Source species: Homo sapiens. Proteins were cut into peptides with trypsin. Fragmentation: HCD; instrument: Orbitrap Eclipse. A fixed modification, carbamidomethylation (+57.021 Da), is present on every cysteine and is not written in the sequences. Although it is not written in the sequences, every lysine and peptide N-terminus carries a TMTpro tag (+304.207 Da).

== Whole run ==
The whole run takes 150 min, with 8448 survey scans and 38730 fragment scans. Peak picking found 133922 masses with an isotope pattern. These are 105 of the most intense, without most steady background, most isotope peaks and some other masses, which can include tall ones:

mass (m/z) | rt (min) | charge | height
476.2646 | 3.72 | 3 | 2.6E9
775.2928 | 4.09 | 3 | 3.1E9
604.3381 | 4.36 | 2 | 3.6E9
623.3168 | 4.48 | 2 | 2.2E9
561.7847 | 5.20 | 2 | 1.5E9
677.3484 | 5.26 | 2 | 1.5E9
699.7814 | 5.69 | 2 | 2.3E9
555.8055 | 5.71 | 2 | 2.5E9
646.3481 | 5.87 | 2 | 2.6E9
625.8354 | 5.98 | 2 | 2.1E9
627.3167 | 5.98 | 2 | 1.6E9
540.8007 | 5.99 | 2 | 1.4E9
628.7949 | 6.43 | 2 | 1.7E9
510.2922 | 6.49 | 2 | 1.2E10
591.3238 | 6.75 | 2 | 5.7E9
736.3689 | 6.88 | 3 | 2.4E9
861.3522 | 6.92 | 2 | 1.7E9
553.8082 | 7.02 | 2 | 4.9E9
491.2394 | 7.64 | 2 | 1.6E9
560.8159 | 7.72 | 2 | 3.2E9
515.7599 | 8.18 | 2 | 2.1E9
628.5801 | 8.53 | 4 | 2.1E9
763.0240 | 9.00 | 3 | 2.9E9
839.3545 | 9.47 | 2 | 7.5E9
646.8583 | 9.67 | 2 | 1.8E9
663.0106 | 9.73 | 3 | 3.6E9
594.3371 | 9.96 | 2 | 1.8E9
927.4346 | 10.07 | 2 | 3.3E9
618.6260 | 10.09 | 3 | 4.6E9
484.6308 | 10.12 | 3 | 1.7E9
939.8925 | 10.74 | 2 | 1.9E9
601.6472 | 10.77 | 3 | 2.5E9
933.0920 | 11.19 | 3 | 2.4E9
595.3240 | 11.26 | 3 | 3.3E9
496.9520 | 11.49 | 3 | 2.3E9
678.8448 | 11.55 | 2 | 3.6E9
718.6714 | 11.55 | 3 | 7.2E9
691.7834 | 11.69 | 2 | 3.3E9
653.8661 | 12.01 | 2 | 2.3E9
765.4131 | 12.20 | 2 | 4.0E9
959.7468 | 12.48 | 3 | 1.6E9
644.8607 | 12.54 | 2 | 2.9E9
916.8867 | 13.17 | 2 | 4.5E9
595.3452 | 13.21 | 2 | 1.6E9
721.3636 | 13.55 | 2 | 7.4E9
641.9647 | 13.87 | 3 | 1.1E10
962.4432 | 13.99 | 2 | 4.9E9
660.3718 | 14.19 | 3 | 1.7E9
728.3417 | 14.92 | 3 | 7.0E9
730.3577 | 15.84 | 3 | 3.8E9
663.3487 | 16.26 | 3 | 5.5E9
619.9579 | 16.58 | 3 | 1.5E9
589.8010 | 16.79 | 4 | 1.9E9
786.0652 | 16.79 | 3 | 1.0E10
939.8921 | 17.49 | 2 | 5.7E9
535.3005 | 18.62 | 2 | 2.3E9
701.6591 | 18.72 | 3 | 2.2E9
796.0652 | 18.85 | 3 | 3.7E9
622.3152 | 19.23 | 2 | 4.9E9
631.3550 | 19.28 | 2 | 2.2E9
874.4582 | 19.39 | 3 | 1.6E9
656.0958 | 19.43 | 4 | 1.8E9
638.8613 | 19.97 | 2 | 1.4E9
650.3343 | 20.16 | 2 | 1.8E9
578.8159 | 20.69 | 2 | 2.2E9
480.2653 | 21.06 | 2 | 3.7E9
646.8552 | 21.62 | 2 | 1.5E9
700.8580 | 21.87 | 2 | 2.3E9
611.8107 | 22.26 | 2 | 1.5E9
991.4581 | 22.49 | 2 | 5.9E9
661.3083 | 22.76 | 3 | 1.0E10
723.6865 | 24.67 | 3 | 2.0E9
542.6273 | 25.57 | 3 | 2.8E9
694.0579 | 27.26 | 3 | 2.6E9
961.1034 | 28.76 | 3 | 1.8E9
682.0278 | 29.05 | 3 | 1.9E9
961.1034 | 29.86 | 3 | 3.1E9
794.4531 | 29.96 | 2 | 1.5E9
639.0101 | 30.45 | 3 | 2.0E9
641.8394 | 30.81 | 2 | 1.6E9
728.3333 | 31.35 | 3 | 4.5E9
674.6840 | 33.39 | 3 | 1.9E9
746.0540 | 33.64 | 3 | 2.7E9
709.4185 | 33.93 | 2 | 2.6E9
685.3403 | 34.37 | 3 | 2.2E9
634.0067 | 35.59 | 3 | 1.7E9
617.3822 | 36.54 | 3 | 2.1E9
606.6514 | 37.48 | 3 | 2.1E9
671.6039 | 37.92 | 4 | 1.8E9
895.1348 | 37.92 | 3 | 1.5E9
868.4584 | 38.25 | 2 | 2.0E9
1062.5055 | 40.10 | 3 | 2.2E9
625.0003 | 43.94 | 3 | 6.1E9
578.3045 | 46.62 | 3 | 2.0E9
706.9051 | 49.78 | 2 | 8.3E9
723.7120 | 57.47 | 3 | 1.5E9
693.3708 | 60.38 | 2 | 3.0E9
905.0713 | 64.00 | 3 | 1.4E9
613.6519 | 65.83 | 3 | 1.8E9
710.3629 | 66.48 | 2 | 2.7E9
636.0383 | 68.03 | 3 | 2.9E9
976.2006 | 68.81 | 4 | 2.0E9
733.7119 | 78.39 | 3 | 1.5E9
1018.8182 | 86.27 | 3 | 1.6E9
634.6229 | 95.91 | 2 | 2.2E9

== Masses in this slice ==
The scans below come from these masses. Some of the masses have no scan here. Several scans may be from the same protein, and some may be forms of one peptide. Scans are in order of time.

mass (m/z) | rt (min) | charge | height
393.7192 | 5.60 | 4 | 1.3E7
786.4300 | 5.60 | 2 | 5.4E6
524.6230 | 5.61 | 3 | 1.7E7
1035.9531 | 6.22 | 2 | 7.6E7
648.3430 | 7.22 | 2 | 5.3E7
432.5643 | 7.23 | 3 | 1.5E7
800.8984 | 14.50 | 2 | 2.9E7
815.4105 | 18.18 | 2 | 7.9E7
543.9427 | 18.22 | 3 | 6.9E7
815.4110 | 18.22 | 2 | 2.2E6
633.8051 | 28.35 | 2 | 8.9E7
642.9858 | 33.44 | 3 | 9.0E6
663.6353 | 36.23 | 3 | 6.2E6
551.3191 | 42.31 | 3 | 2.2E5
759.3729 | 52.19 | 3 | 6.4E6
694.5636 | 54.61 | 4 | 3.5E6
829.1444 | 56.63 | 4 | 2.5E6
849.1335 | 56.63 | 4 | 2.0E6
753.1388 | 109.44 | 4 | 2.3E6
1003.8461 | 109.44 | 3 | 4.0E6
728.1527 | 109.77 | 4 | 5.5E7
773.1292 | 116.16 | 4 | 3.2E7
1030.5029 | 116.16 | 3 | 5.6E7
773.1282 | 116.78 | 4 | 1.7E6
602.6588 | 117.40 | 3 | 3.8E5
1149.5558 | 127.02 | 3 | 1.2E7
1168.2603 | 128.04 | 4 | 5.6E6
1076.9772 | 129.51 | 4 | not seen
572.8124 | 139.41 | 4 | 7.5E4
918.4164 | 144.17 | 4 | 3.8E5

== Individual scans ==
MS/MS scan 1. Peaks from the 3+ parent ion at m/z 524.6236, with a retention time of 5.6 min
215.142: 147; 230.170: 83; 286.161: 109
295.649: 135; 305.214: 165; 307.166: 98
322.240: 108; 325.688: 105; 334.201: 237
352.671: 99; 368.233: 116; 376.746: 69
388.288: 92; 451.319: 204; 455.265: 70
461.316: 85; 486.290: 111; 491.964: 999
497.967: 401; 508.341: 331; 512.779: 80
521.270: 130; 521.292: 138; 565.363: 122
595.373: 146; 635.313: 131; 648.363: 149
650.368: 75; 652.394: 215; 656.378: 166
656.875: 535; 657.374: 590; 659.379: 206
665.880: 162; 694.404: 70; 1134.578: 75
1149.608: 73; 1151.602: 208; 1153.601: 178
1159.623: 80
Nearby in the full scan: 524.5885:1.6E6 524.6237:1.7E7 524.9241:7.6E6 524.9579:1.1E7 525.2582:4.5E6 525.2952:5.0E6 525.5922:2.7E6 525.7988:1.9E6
Proposed peptide: RHS(ph)LENK
Match confidence: 99%
From: Isoform 4 of Citron Rho-interacting kinase (CIT, O14578-4)
Peak assignments: cleaved tag 305.214; b3-H3PO4^2 334.201; y1 451.319; b5-H3PO4^2 455.265; b1 461.316; precursor-H3PO4^3 491.964; y2 565.363; y3 694.404

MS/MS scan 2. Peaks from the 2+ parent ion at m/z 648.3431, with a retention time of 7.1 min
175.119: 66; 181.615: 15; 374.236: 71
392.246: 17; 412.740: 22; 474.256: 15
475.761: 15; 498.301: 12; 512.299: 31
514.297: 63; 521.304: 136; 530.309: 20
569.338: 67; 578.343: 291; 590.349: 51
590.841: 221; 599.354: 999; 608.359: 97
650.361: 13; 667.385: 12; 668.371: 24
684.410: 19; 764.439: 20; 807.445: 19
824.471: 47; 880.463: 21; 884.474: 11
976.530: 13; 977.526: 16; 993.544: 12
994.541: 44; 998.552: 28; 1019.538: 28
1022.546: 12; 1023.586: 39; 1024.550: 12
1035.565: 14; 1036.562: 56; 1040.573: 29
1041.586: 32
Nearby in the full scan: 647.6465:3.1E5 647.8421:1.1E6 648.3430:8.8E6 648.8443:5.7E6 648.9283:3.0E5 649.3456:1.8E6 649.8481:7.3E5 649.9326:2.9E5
Proposed peptide: S(ph)PGRPLER
Match confidence: 90%
From: Isoform 4 of Citron Rho-interacting kinase (CIT, O14578-4) (or a close relative)
Peak assignments: y1 175.119; y7^2 412.740; b7-H3PO4^2 512.299; y4 514.297; precursor-H3PO4^2 599.354; internal PGRPLE 650.361; b4-H3PO4 684.410; y7-NH3 807.445; y7 824.471; b7-H3PO4 1023.586

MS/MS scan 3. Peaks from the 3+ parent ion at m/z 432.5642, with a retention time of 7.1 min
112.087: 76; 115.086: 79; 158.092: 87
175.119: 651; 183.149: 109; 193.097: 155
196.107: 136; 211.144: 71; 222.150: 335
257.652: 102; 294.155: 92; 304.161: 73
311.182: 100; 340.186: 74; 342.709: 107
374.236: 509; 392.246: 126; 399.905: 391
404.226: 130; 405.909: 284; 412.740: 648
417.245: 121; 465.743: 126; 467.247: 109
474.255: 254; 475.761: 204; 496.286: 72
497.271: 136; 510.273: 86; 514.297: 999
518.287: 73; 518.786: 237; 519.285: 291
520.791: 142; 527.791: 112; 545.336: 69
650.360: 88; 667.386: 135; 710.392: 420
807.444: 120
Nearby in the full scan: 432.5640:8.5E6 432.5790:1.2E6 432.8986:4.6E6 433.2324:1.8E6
The same neutral mass as scan 2, at another charge and at about the same time. The peaks in common include scan 2's y1, y4 and y7^2.
Proposed peptide: S(ph)PGRPLER
Match confidence: 99%
From: Isoform 4 of Citron Rho-interacting kinase (CIT, O14578-4) (or a close relative)
Peak assignments: Imm-R-NH3 112.087; y1-NH3 158.092; y1 175.119; internal PL-CO 183.149; internal PL 211.144; y4^2 257.652; y2 304.161; internal PGR 311.182; internal PLE 340.186; b4-H3PO4^2 342.709; precursor-H3PO4^3 399.905; y7-NH3^2 404.226; y7^2 412.740; y3 417.245; y4-H2O 496.286; y4-NH3 497.271; y4 514.297; internal PGRPLE 650.360; y6-NH3 710.392; y7-NH3 807.444

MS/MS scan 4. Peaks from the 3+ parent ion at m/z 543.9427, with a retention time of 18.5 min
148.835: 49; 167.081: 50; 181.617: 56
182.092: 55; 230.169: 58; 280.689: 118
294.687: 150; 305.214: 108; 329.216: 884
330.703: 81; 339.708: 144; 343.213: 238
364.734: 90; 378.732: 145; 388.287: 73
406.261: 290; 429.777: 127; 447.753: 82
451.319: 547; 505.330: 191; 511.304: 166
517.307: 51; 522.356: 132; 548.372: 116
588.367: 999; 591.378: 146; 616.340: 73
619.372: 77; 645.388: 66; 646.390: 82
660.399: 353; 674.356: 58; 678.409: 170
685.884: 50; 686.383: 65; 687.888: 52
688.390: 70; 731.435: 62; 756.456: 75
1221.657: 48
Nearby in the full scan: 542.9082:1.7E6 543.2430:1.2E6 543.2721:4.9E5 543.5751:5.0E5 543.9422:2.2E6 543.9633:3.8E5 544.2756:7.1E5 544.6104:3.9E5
Proposed peptide: TVT(ph)PASS(ph)AK
Match confidence: 90%
Runners-up: TVT(ph)PAS(ph)SAK (5%)
The peaks do not settle the modification site.
From: Dihydropyrimidinase-related protein 2 (DPYSL2, Q16555)
Peak assignments (top candidate): cleaved tag 305.214; y4-H3PO4^2 339.708; b1 406.261; y1 451.319; b2 505.330; y2 522.356; b3-H3PO4 588.367; y3-H3PO4 591.378; y4-H3PO4 678.409; b5-H3PO4 756.456

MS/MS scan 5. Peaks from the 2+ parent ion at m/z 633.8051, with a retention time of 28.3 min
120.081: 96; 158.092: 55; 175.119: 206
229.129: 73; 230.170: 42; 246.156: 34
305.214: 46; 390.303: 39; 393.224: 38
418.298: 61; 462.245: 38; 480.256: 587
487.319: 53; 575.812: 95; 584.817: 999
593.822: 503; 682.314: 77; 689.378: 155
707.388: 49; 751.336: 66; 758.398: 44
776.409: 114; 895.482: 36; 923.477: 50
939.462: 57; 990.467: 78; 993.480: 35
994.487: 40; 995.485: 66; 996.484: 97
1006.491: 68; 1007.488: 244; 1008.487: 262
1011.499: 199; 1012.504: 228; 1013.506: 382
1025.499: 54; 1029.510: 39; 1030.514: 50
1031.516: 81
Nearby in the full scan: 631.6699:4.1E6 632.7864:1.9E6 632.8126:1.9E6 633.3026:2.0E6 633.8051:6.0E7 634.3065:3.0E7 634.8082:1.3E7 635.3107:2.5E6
Proposed peptide: LS(ph)SDSFAR
Match confidence: 98%
From: Bcl-2-like protein 12 (BCL2L12, Q9HB09)
Peak assignments: Imm-F 120.081; y1-NH3 158.092; y1 175.119; y2-NH3 229.129; y2 246.156; cleaved tag 305.214; a1 390.303; y3 393.224; b1 418.298; y4-H2O 462.245; y4 480.256; b2-H3PO4 487.319; precursor-H3PO4^2 584.817; y6 682.314; b4-H3PO4 689.378; y7-H3PO4 751.336; b5-H3PO4 776.409; b6-H3PO4 923.477

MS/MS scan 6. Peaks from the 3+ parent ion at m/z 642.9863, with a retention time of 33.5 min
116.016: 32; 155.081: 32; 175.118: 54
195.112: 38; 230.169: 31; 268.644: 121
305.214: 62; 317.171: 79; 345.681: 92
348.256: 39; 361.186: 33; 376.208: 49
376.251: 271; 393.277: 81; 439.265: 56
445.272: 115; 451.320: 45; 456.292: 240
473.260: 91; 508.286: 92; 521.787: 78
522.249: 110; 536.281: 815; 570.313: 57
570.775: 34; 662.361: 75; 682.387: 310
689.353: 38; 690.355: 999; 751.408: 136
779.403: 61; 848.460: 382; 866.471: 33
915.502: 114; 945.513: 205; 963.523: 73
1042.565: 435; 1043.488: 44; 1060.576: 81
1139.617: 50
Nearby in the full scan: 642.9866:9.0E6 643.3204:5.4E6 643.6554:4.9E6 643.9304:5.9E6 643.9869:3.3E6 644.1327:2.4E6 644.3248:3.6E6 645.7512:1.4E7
Proposed peptide: ACPGPPPPS(ph)PEPLAR
Match confidence: 99%
From: Bcl-2-like protein 12 (BCL2L12, Q9HB09)
Peak assignments: internal PG 155.081; y1 175.118; internal PP 195.112; cleaved tag 305.214; a1 348.256; y7-H3PO4^2 376.208; b1 376.251; y4-NH3 439.265; y4 456.292; y9-H3PO4^2 473.260; a2 508.286; y10-H3PO4^2 521.787; y9^2 522.249; b2 536.281; y11-H3PO4^2 570.313; y10^2 570.775; a4 662.361; y6 682.387; b4 690.355; y7-H3PO4 751.408; y8-H3PO4 848.460; y9-H3PO4 945.513; y10-H3PO4 1042.565; y9 1043.488; y11-H3PO4 1139.617

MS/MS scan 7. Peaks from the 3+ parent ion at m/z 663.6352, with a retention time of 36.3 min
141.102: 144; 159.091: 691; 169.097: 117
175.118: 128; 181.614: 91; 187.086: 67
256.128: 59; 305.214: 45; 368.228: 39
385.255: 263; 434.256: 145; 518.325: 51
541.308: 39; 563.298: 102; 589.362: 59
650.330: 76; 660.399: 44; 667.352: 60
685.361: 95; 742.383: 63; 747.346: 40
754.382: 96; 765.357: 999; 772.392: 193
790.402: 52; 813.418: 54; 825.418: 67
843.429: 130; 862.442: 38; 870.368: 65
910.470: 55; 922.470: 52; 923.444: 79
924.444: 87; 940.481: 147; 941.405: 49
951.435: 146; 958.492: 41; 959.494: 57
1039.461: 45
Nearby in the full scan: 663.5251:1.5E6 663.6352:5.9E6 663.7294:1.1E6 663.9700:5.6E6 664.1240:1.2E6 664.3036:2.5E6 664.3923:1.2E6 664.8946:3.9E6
Proposed peptide: EESDWPASGSSS(ph)PLR
Match confidence: 70%
Runners-up: EESDWPASGSS(ph)SPLR (15%); EESDWPASGS(ph)SSPLR (10%)
The peaks do not settle the modification site.
From: PHD finger protein 23 (PHF23, Q9BUL5)
Peak assignments (top candidate): internal PA-CO 141.102; Imm-W 159.091; internal PA 169.097; y1 175.118; internal PAS 256.128; cleaved tag 305.214; y3-NH3 368.228; y3 385.255; b1 434.256; y5-H3PO4 541.308; b2 563.298; b3 650.330; y7-H3PO4 685.361; b4-H2O 747.346; b4 765.357; y8-H3PO4 772.392; y9-H3PO4 843.429; y8 870.368; a5 923.444; a5 isotope 924.444; y10-H3PO4 940.481; y9 941.405; b5 951.435

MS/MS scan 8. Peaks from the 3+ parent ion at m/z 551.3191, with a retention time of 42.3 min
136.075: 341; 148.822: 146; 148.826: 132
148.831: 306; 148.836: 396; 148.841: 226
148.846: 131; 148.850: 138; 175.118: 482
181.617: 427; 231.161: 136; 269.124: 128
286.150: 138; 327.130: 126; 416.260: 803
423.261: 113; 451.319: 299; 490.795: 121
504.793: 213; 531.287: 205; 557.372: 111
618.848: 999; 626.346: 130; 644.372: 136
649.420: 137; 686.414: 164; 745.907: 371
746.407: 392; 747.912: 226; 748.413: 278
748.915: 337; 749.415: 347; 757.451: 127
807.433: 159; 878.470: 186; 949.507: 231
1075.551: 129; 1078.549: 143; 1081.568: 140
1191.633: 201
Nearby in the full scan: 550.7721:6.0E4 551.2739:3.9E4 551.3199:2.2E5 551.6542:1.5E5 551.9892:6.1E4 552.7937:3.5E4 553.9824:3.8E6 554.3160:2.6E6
Proposed peptide: RLEAAYLDLQR
Match confidence: 99%
From: Tubulin-specific chaperone A (TBCA, O75347)
Peak assignments: Imm-Y 136.075; y1 175.118; b1^2 231.161; y2-NH3 286.150; y3 416.260; b5^2 423.261; b6^2 504.793; y4 531.287; b2-NH3 557.372; b8^2 618.848; y5 644.372; b3-NH3 686.414; b4-NH3 757.451; y6 807.433; y7 878.470; y8 949.507; y9 1078.549; y10 1191.633

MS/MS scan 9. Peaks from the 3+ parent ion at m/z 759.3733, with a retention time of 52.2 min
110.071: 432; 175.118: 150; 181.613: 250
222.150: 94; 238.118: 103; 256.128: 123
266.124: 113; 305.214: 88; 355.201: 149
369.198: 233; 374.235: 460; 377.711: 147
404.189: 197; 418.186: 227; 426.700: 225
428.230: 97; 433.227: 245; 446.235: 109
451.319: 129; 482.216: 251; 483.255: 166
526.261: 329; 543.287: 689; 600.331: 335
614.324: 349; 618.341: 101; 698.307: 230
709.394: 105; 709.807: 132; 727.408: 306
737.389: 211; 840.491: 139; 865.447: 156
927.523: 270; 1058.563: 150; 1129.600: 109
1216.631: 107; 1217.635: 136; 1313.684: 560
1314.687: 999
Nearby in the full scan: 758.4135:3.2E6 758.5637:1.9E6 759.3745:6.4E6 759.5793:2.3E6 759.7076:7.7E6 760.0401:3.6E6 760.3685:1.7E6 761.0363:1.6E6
Proposed peptide: S(ph)PEHQPSAMSLLAPPSSR
Match confidence: 99%
From: Isoform 4 of Citron Rho-interacting kinase (CIT, O14578-4) (or a close relative)
Peak assignments: Imm-H 110.071; y1 175.118; internal PSA-H2O 238.118; internal PSA 256.128; internal HQ 266.124; cleaved tag 305.214; y7-H2O^2 355.201; b4-H3PO4^2 369.198; b4^2 418.186; b5-H3PO4^2 433.227; y4 446.235; b5^2 482.216; y5-NH3 526.261; y5 543.287; b3-H3PO4 600.331; y6 614.324; b3 698.307; y7-H2O 709.394; b10-H2O^2 709.807; y7 727.408; b4-H3PO4 737.389; y8 840.491; b5-H3PO4 865.447; y9 927.523; y10 1058.563; y11 1129.600; y12 1216.631; y12 isotope 1217.635; y13 1313.684

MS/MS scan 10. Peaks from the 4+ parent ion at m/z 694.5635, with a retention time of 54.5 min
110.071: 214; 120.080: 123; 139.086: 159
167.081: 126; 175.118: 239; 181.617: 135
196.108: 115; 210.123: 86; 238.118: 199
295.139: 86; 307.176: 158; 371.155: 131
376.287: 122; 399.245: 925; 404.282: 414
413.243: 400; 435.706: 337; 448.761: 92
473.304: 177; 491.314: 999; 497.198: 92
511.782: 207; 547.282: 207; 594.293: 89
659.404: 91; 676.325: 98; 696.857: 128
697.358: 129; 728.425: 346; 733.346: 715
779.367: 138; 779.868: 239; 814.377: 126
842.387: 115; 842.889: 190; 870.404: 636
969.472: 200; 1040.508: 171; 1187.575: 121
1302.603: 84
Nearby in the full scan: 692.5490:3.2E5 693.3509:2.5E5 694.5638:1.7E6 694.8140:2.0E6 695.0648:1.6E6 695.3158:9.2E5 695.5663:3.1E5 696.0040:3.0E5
Proposed peptide: VSPAS(ph)PAGS(ph)PSADFAVHGESLGDR
Match confidence: 98%
From: Isoform 4 of Endosome-associated-trafficking regulator 1 (ENTR1, Q96C92-4) (or a close relative)
Peak assignments: Imm-H 110.071; Imm-F 120.080; y1 175.118; internal PSAD 371.155; a1 376.287; b1 404.282; y8^2 435.706; b2-H2O 473.304; b2 491.314; y5 547.282; y11^2 594.293; b4 659.404; y6 676.325; b5-H3PO4 728.425; y7 733.346; y15^2 779.367; y15^2 isotope 779.868; y17-H3PO4^2 842.387; y17-H3PO4^2 isotope 842.889; y8 870.404; y9 969.472; y10 1040.508; y11 1187.575; y12 1302.603

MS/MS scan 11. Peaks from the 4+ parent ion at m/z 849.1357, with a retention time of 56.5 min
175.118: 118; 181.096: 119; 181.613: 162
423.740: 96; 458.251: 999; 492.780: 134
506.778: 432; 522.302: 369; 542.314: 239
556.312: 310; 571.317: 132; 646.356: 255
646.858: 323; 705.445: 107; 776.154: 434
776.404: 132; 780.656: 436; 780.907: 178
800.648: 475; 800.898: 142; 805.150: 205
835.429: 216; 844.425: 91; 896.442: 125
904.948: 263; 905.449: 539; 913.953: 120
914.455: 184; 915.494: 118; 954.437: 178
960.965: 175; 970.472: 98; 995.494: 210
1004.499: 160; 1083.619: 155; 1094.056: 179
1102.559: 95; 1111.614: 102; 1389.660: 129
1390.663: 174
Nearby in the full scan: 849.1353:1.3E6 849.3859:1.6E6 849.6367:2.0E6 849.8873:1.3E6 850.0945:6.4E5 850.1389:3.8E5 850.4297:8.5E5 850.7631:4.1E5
Proposed peptide: RGEAAGS(ph)PVPT(ph)PPRS(ph)PAQEEPTDFLSR
Match confidence: 90%
From: Bcl-2-like protein 12 (BCL2L12, Q9HB09)
Peak assignments: y1 175.118; b6^2 423.740; b7-H3PO4^2 458.251; b8-H3PO4^2 506.778; y4 522.302; b9-H3PO4^2 556.312; y7 835.429; y16-H3PO4^2 904.948; y16-H3PO4^2 isotope 905.449; b7-H3PO4 915.494; b9-H3PO4 1111.614; y12 1389.660; y12 isotope 1390.663

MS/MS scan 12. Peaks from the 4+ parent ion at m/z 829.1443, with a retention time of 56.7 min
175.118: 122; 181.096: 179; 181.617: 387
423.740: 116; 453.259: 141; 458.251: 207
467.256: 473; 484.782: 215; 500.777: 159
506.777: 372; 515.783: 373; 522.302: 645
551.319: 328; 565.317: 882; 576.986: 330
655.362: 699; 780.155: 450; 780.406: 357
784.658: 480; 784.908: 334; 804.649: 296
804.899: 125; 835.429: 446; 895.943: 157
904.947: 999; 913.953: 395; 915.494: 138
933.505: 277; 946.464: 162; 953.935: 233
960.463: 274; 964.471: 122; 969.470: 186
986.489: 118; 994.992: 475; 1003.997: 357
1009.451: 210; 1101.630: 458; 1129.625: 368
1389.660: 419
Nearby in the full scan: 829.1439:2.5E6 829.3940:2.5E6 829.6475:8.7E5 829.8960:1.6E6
Relative to scan 11, the neutral mass is about 79.97 Da lighter. Recurring here: scan 11's b6^2, y1, y4, y7 and y12.
Proposed peptide: RGEAAGSPVPT(ph)PPRS(ph)PAQEEPTDFLSR
Match confidence: 90%
From: Bcl-2-like protein 12 (BCL2L12, Q9HB09)
Peak assignments: y1 175.118; b6^2 423.740; b7-H2O^2 458.251; b7^2 467.256; b8-H2O^2 506.777; b8^2 515.783; y4 522.302; b9^2 565.317; b11-H3PO4^2 655.362; precursor-H3PO4^4 804.649; precursor-H3PO4^4 isotope 804.899; y7 835.429; y16-H3PO4^2 904.947; b7-H2O 915.494; b7 933.505; y8-H2O 946.464; y16^2 953.935; y8 964.471; a9 1101.630; b9 1129.625; y12 1389.660

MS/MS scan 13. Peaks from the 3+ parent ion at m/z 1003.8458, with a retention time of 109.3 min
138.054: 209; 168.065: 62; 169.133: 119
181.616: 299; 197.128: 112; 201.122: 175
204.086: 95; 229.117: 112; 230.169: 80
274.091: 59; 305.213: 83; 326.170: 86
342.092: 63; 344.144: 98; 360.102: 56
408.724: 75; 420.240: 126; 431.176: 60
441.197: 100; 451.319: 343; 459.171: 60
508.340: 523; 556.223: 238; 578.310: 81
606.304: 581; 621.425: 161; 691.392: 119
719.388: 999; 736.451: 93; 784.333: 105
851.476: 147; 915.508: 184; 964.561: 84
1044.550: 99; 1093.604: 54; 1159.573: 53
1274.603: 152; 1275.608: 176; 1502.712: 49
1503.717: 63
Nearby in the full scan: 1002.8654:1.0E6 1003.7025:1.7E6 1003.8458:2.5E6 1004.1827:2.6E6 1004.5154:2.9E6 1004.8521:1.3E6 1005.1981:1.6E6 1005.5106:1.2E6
Proposed peptide: DGELPVEDDIDLSDVELDDLGK
Match confidence: 99%
From: Protein disulfide-isomerase A6 (PDIA6, Q15084)
Peak assignments: internal PV-CO 169.133; internal PV 197.128; internal LS 201.122; internal VE 229.117; cleaved tag 305.213; internal PVE 326.170; internal EDD-H2O 342.092; internal VED 344.144; internal EDD 360.102; b1 420.240; internal DLSD 431.176; internal PVED 441.197; y1 451.319; internal VEDD 459.171; y2 508.340; internal PVEDD 556.223; a3 578.310; b3 606.304; y3 621.425; a4 691.392; b4 719.388; y4 736.451; y5 851.476; b6 915.508; y6 964.561; b7 1044.550; y7 1093.604; b8 1159.573; b9 1274.603; b9 isotope 1275.608; b11 1502.712; b11 isotope 1503.717

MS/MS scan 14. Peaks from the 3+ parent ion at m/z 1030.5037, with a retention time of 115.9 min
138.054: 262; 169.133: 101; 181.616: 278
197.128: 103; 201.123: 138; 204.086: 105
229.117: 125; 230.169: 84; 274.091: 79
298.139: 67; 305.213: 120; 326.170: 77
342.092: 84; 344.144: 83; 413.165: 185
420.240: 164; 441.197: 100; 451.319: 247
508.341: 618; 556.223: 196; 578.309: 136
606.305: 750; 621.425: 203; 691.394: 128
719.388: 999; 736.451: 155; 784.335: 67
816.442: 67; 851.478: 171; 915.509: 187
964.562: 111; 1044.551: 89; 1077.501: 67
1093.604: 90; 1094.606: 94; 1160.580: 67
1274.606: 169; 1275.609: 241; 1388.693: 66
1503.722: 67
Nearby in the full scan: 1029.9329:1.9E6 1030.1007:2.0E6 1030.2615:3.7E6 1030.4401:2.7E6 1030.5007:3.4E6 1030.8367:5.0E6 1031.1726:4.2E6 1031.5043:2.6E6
Relative to scan 13, the neutral mass is about 79.97 Da heavier. Shared peaks include that scan's b9, y1, y2, y3, y4, y5, y6 and y7.
Proposed peptide: DGELPVEDDIDLS(ph)DVELDDLGK
Match confidence: 99%
From: Protein disulfide-isomerase A6 (PDIA6, Q15084)
Peak assignments: internal PV-CO 169.133; internal PV 197.128; internal VE-CO 201.123; internal VE 229.117; cleaved tag 305.213; internal PVE 326.170; internal VED 344.144; b1 420.240; internal PVED 441.197; y1 451.319; y2 508.341; internal PVEDD 556.223; a3 578.309; b3 606.305; y3 621.425; a4 691.394; b4 719.388; y4 736.451; b5 816.442; y5 851.478; b6 915.509; y6 964.562; b7 1044.551; y7 1093.604; y7 isotope 1094.606; b9 1274.606; b9 isotope 1275.609

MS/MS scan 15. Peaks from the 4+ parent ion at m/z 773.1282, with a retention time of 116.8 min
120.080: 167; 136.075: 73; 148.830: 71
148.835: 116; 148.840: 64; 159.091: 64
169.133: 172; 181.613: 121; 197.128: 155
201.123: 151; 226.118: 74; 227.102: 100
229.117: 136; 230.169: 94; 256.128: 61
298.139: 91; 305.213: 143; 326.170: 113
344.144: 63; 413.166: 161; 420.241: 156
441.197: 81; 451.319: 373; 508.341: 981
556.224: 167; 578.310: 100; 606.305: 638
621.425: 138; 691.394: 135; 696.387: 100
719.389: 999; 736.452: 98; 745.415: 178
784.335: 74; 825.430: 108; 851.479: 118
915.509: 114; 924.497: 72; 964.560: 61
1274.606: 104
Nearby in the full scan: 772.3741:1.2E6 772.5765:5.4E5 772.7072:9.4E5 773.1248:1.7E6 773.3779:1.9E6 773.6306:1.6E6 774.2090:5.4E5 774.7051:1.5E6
The same neutral mass as scan 14, in a different charge state. The peaks in common include that scan's b6, b9, y1, y2, y3, y4, y5 and y6.
Proposed peptide: DGELPVEDDIDLS(ph)DVELDDLGK
Match confidence: 99%
From: Protein disulfide-isomerase A6 (PDIA6, Q15084)
Peak assignments: internal PV-CO 169.133; internal PV 197.128; internal VE-CO 201.123; internal VE 229.117; cleaved tag 305.213; internal PVE 326.170; internal VED 344.144; b1 420.241; internal PVED 441.197; y1 451.319; y2 508.341; internal PVEDD 556.224; a3 578.310; b3 606.305; y3 621.425; a4 691.394; b4 719.389; y4 736.452; y5 851.479; b6 915.509; y6 964.560; b9 1274.606

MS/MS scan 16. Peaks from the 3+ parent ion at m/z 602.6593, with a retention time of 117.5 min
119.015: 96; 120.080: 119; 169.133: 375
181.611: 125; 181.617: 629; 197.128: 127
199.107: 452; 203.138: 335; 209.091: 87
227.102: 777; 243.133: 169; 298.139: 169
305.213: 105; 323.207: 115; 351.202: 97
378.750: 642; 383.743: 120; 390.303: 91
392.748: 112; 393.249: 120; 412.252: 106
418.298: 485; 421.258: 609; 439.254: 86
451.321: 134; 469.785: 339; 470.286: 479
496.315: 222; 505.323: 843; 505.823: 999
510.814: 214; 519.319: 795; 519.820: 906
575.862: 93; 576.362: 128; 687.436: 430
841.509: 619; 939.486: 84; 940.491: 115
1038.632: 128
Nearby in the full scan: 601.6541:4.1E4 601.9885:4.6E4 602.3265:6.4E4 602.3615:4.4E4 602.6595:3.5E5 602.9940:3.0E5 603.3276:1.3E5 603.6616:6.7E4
Proposed peptide: unidentified

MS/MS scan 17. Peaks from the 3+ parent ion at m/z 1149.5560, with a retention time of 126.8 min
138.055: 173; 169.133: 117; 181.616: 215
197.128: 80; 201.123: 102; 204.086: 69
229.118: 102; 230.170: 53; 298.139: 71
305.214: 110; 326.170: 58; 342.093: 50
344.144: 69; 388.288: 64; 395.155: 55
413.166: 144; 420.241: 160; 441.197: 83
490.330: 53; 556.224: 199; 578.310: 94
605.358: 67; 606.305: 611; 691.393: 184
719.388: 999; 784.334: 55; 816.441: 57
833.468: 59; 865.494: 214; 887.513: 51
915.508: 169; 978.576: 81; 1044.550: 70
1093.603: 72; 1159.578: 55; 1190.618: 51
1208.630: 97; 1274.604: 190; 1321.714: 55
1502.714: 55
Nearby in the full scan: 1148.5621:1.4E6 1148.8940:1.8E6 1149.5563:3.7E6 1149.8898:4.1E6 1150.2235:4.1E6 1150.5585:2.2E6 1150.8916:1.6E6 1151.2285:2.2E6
Compared with scan 14, the neutral mass is about 357.16 Da heavier. Shared peaks include that scan's b1, b3, b4, b5, b6, b7 and b9. Shifted by that mass: that scan's y2 to 865.494 (y5 here), y3 to 978.576 (y6 here), y4 to 1093.603 (y7 here), y5 to 1208.630 (y8 here), y6 to 1321.714 (y9 here).
Proposed peptide: DGELPVEDDIDLS(ph)DVELDDLGKDEL
Match confidence: 99%
From: Protein disulfide-isomerase A6 (PDIA6, Q15084)
Peak assignments: internal PV-CO 169.133; internal PV 197.128; internal VE-CO 201.123; internal VE 229.118; cleaved tag 305.214; internal PVE 326.170; internal VED 344.144; b1 420.241; internal PVED 441.197; internal GK 490.330; internal PVEDD 556.224; a3 578.310; internal GKD 605.358; b3 606.305; a4 691.393; b4 719.388; b5 816.441; y5 865.494; a6 887.513; b6 915.508; y6 978.576; b7 1044.550; y7 1093.603; b8 1159.578; y8-H2O 1190.618; y8 1208.630; b9 1274.604; y9 1321.714; b11 1502.714

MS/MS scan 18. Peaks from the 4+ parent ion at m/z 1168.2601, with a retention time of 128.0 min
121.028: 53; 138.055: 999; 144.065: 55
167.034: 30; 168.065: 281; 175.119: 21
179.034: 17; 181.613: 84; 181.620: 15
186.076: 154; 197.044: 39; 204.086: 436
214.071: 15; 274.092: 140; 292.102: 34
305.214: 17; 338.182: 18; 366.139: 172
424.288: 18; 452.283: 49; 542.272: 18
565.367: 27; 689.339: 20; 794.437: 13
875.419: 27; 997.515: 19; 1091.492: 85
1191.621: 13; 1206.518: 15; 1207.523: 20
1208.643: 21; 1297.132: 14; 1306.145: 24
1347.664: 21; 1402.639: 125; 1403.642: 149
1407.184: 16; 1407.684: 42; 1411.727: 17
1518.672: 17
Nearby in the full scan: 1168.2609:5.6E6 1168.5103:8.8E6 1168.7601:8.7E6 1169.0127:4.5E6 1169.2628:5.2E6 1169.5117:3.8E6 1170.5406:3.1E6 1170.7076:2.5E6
Proposed peptide: not identified

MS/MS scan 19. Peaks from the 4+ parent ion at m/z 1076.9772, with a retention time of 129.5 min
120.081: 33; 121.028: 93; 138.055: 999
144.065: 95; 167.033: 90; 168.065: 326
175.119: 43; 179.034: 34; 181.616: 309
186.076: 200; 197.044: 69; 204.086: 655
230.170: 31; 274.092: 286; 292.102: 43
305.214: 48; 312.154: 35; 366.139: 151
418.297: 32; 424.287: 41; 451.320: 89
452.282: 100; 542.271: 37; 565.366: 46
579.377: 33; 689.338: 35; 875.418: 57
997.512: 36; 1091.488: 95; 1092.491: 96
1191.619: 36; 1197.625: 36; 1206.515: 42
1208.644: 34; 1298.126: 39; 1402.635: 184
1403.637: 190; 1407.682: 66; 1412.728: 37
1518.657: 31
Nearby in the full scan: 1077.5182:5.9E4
Proposed peptide: none found

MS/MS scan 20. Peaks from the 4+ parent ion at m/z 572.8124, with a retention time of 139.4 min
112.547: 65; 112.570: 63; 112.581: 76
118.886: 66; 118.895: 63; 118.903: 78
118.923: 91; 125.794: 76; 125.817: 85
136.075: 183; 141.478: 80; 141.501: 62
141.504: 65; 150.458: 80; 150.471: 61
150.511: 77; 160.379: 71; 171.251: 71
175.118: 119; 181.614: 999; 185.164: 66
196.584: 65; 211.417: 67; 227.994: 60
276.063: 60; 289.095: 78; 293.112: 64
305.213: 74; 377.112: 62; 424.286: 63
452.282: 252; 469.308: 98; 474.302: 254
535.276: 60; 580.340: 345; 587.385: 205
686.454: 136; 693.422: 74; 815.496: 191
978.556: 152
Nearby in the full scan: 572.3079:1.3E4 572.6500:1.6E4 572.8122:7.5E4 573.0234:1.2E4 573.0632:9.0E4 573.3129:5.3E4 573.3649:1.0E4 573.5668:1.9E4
Proposed peptide: FQLTDCQIYEVLSVIR
Match confidence: 99%
From: Dihydropyrimidinase-related protein 2 (DPYSL2, Q16555)
Peak assignments: Imm-Y 136.075; y1 175.118; cleaved tag 305.213; internal TDC 377.112; a1 424.286; b1 452.282; y4 474.302; b2 580.340; y5 587.385; y6 686.454; b3 693.422; y7 815.496; y8 978.556

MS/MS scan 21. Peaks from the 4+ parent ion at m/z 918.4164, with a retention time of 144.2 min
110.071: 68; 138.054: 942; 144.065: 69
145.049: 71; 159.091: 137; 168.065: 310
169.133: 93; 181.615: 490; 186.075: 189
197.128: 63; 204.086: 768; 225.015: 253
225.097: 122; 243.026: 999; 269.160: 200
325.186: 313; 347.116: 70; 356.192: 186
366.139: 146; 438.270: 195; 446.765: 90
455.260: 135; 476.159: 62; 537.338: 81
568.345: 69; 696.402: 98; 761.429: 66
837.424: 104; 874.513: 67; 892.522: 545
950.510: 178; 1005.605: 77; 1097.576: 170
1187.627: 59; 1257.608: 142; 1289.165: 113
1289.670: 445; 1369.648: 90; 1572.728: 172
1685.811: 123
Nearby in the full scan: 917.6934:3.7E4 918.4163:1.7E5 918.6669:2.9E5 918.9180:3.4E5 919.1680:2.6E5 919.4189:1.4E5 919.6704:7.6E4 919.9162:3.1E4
Proposed peptide: none found

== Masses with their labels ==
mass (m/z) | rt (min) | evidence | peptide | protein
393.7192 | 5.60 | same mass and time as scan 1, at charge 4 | RHS(ph)LENK | CIT
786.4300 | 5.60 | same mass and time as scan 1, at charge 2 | RHS(ph)LENK | CIT
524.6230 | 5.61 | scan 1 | RHS(ph)LENK | CIT
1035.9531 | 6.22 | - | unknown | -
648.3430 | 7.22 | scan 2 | S(ph)PGRPLER | CIT (or a close relative)
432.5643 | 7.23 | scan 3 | S(ph)PGRPLER | CIT (or a close relative)
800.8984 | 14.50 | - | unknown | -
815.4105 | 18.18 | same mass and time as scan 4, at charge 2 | TVT(ph)PASS(ph)AK (site uncertain) | DPYSL2
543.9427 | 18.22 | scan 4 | TVT(ph)PASS(ph)AK (site uncertain) | DPYSL2
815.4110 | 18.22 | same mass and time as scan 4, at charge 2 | TVT(ph)PASS(ph)AK (site uncertain) | DPYSL2
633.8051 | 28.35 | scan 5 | LS(ph)SDSFAR | BCL2L12
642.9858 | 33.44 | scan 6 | ACPGPPPPS(ph)PEPLAR | BCL2L12
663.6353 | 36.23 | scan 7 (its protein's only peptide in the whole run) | EESDWPASGSSS(ph)PLR (site uncertain) | PHF23 (rests on one peptide)
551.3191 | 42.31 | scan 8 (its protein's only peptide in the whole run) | RLEAAYLDLQR | TBCA (rests on one peptide)
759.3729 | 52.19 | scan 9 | S(ph)PEHQPSAMSLLAPPSSR | CIT (or a close relative)
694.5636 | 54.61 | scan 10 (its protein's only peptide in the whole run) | VSPAS(ph)PAGS(ph)PSADFAVHGESLGDR | ENTR1 (or a close relative) (rests on one peptide)
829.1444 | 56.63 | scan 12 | RGEAAGSPVPT(ph)PPRS(ph)PAQEEPTDFLSR | BCL2L12
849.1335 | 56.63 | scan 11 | RGEAAGS(ph)PVPT(ph)PPRS(ph)PAQEEPTDFLSR | BCL2L12
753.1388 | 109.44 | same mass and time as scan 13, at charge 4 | DGELPVEDDIDLSDVELDDLGK | PDIA6
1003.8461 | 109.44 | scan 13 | DGELPVEDDIDLSDVELDDLGK | PDIA6
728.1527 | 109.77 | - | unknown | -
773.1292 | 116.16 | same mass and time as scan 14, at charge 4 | DGELPVEDDIDLS(ph)DVELDDLGK | PDIA6
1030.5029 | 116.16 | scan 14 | DGELPVEDDIDLS(ph)DVELDDLGK | PDIA6
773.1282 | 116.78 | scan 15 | DGELPVEDDIDLS(ph)DVELDDLGK | PDIA6
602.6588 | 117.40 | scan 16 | unknown | -
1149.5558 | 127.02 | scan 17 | DGELPVEDDIDLS(ph)DVELDDLGKDEL | PDIA6
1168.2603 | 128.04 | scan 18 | unknown | -
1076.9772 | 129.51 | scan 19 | unknown | -
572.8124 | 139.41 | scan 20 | FQLTDCQIYEVLSVIR | DPYSL2
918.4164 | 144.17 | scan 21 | unknown | -

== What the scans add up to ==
- Scans 1, 2, 3 and 9: 3 peptides of Isoform 4 of Citron Rho-interacting kinase (CIT, O14578-4). These scans cover residues 697-703, 1364-1381 and 2013-2020 of its 2069 residues. 2 of the peptides could also come from a close relative.
- Scans 4 and 20: 2 peptides of Dihydropyrimidinase-related protein 2 (DPYSL2, Q16555). These scans cover residues 174-189 and 512-520 of its 572 residues.
- Scans 5, 6, 11 and 12: 3 peptides of Bcl-2-like protein 12 (BCL2L12, Q9HB09). These scans cover residues 23-49, 157-164 and 181-195 of its 250 residues.
- Scans 13, 14, 15 and 17: 2 peptides of Protein disulfide-isomerase A6 (PDIA6, Q15084). These scans cover residues 416-440 of its 440 residues.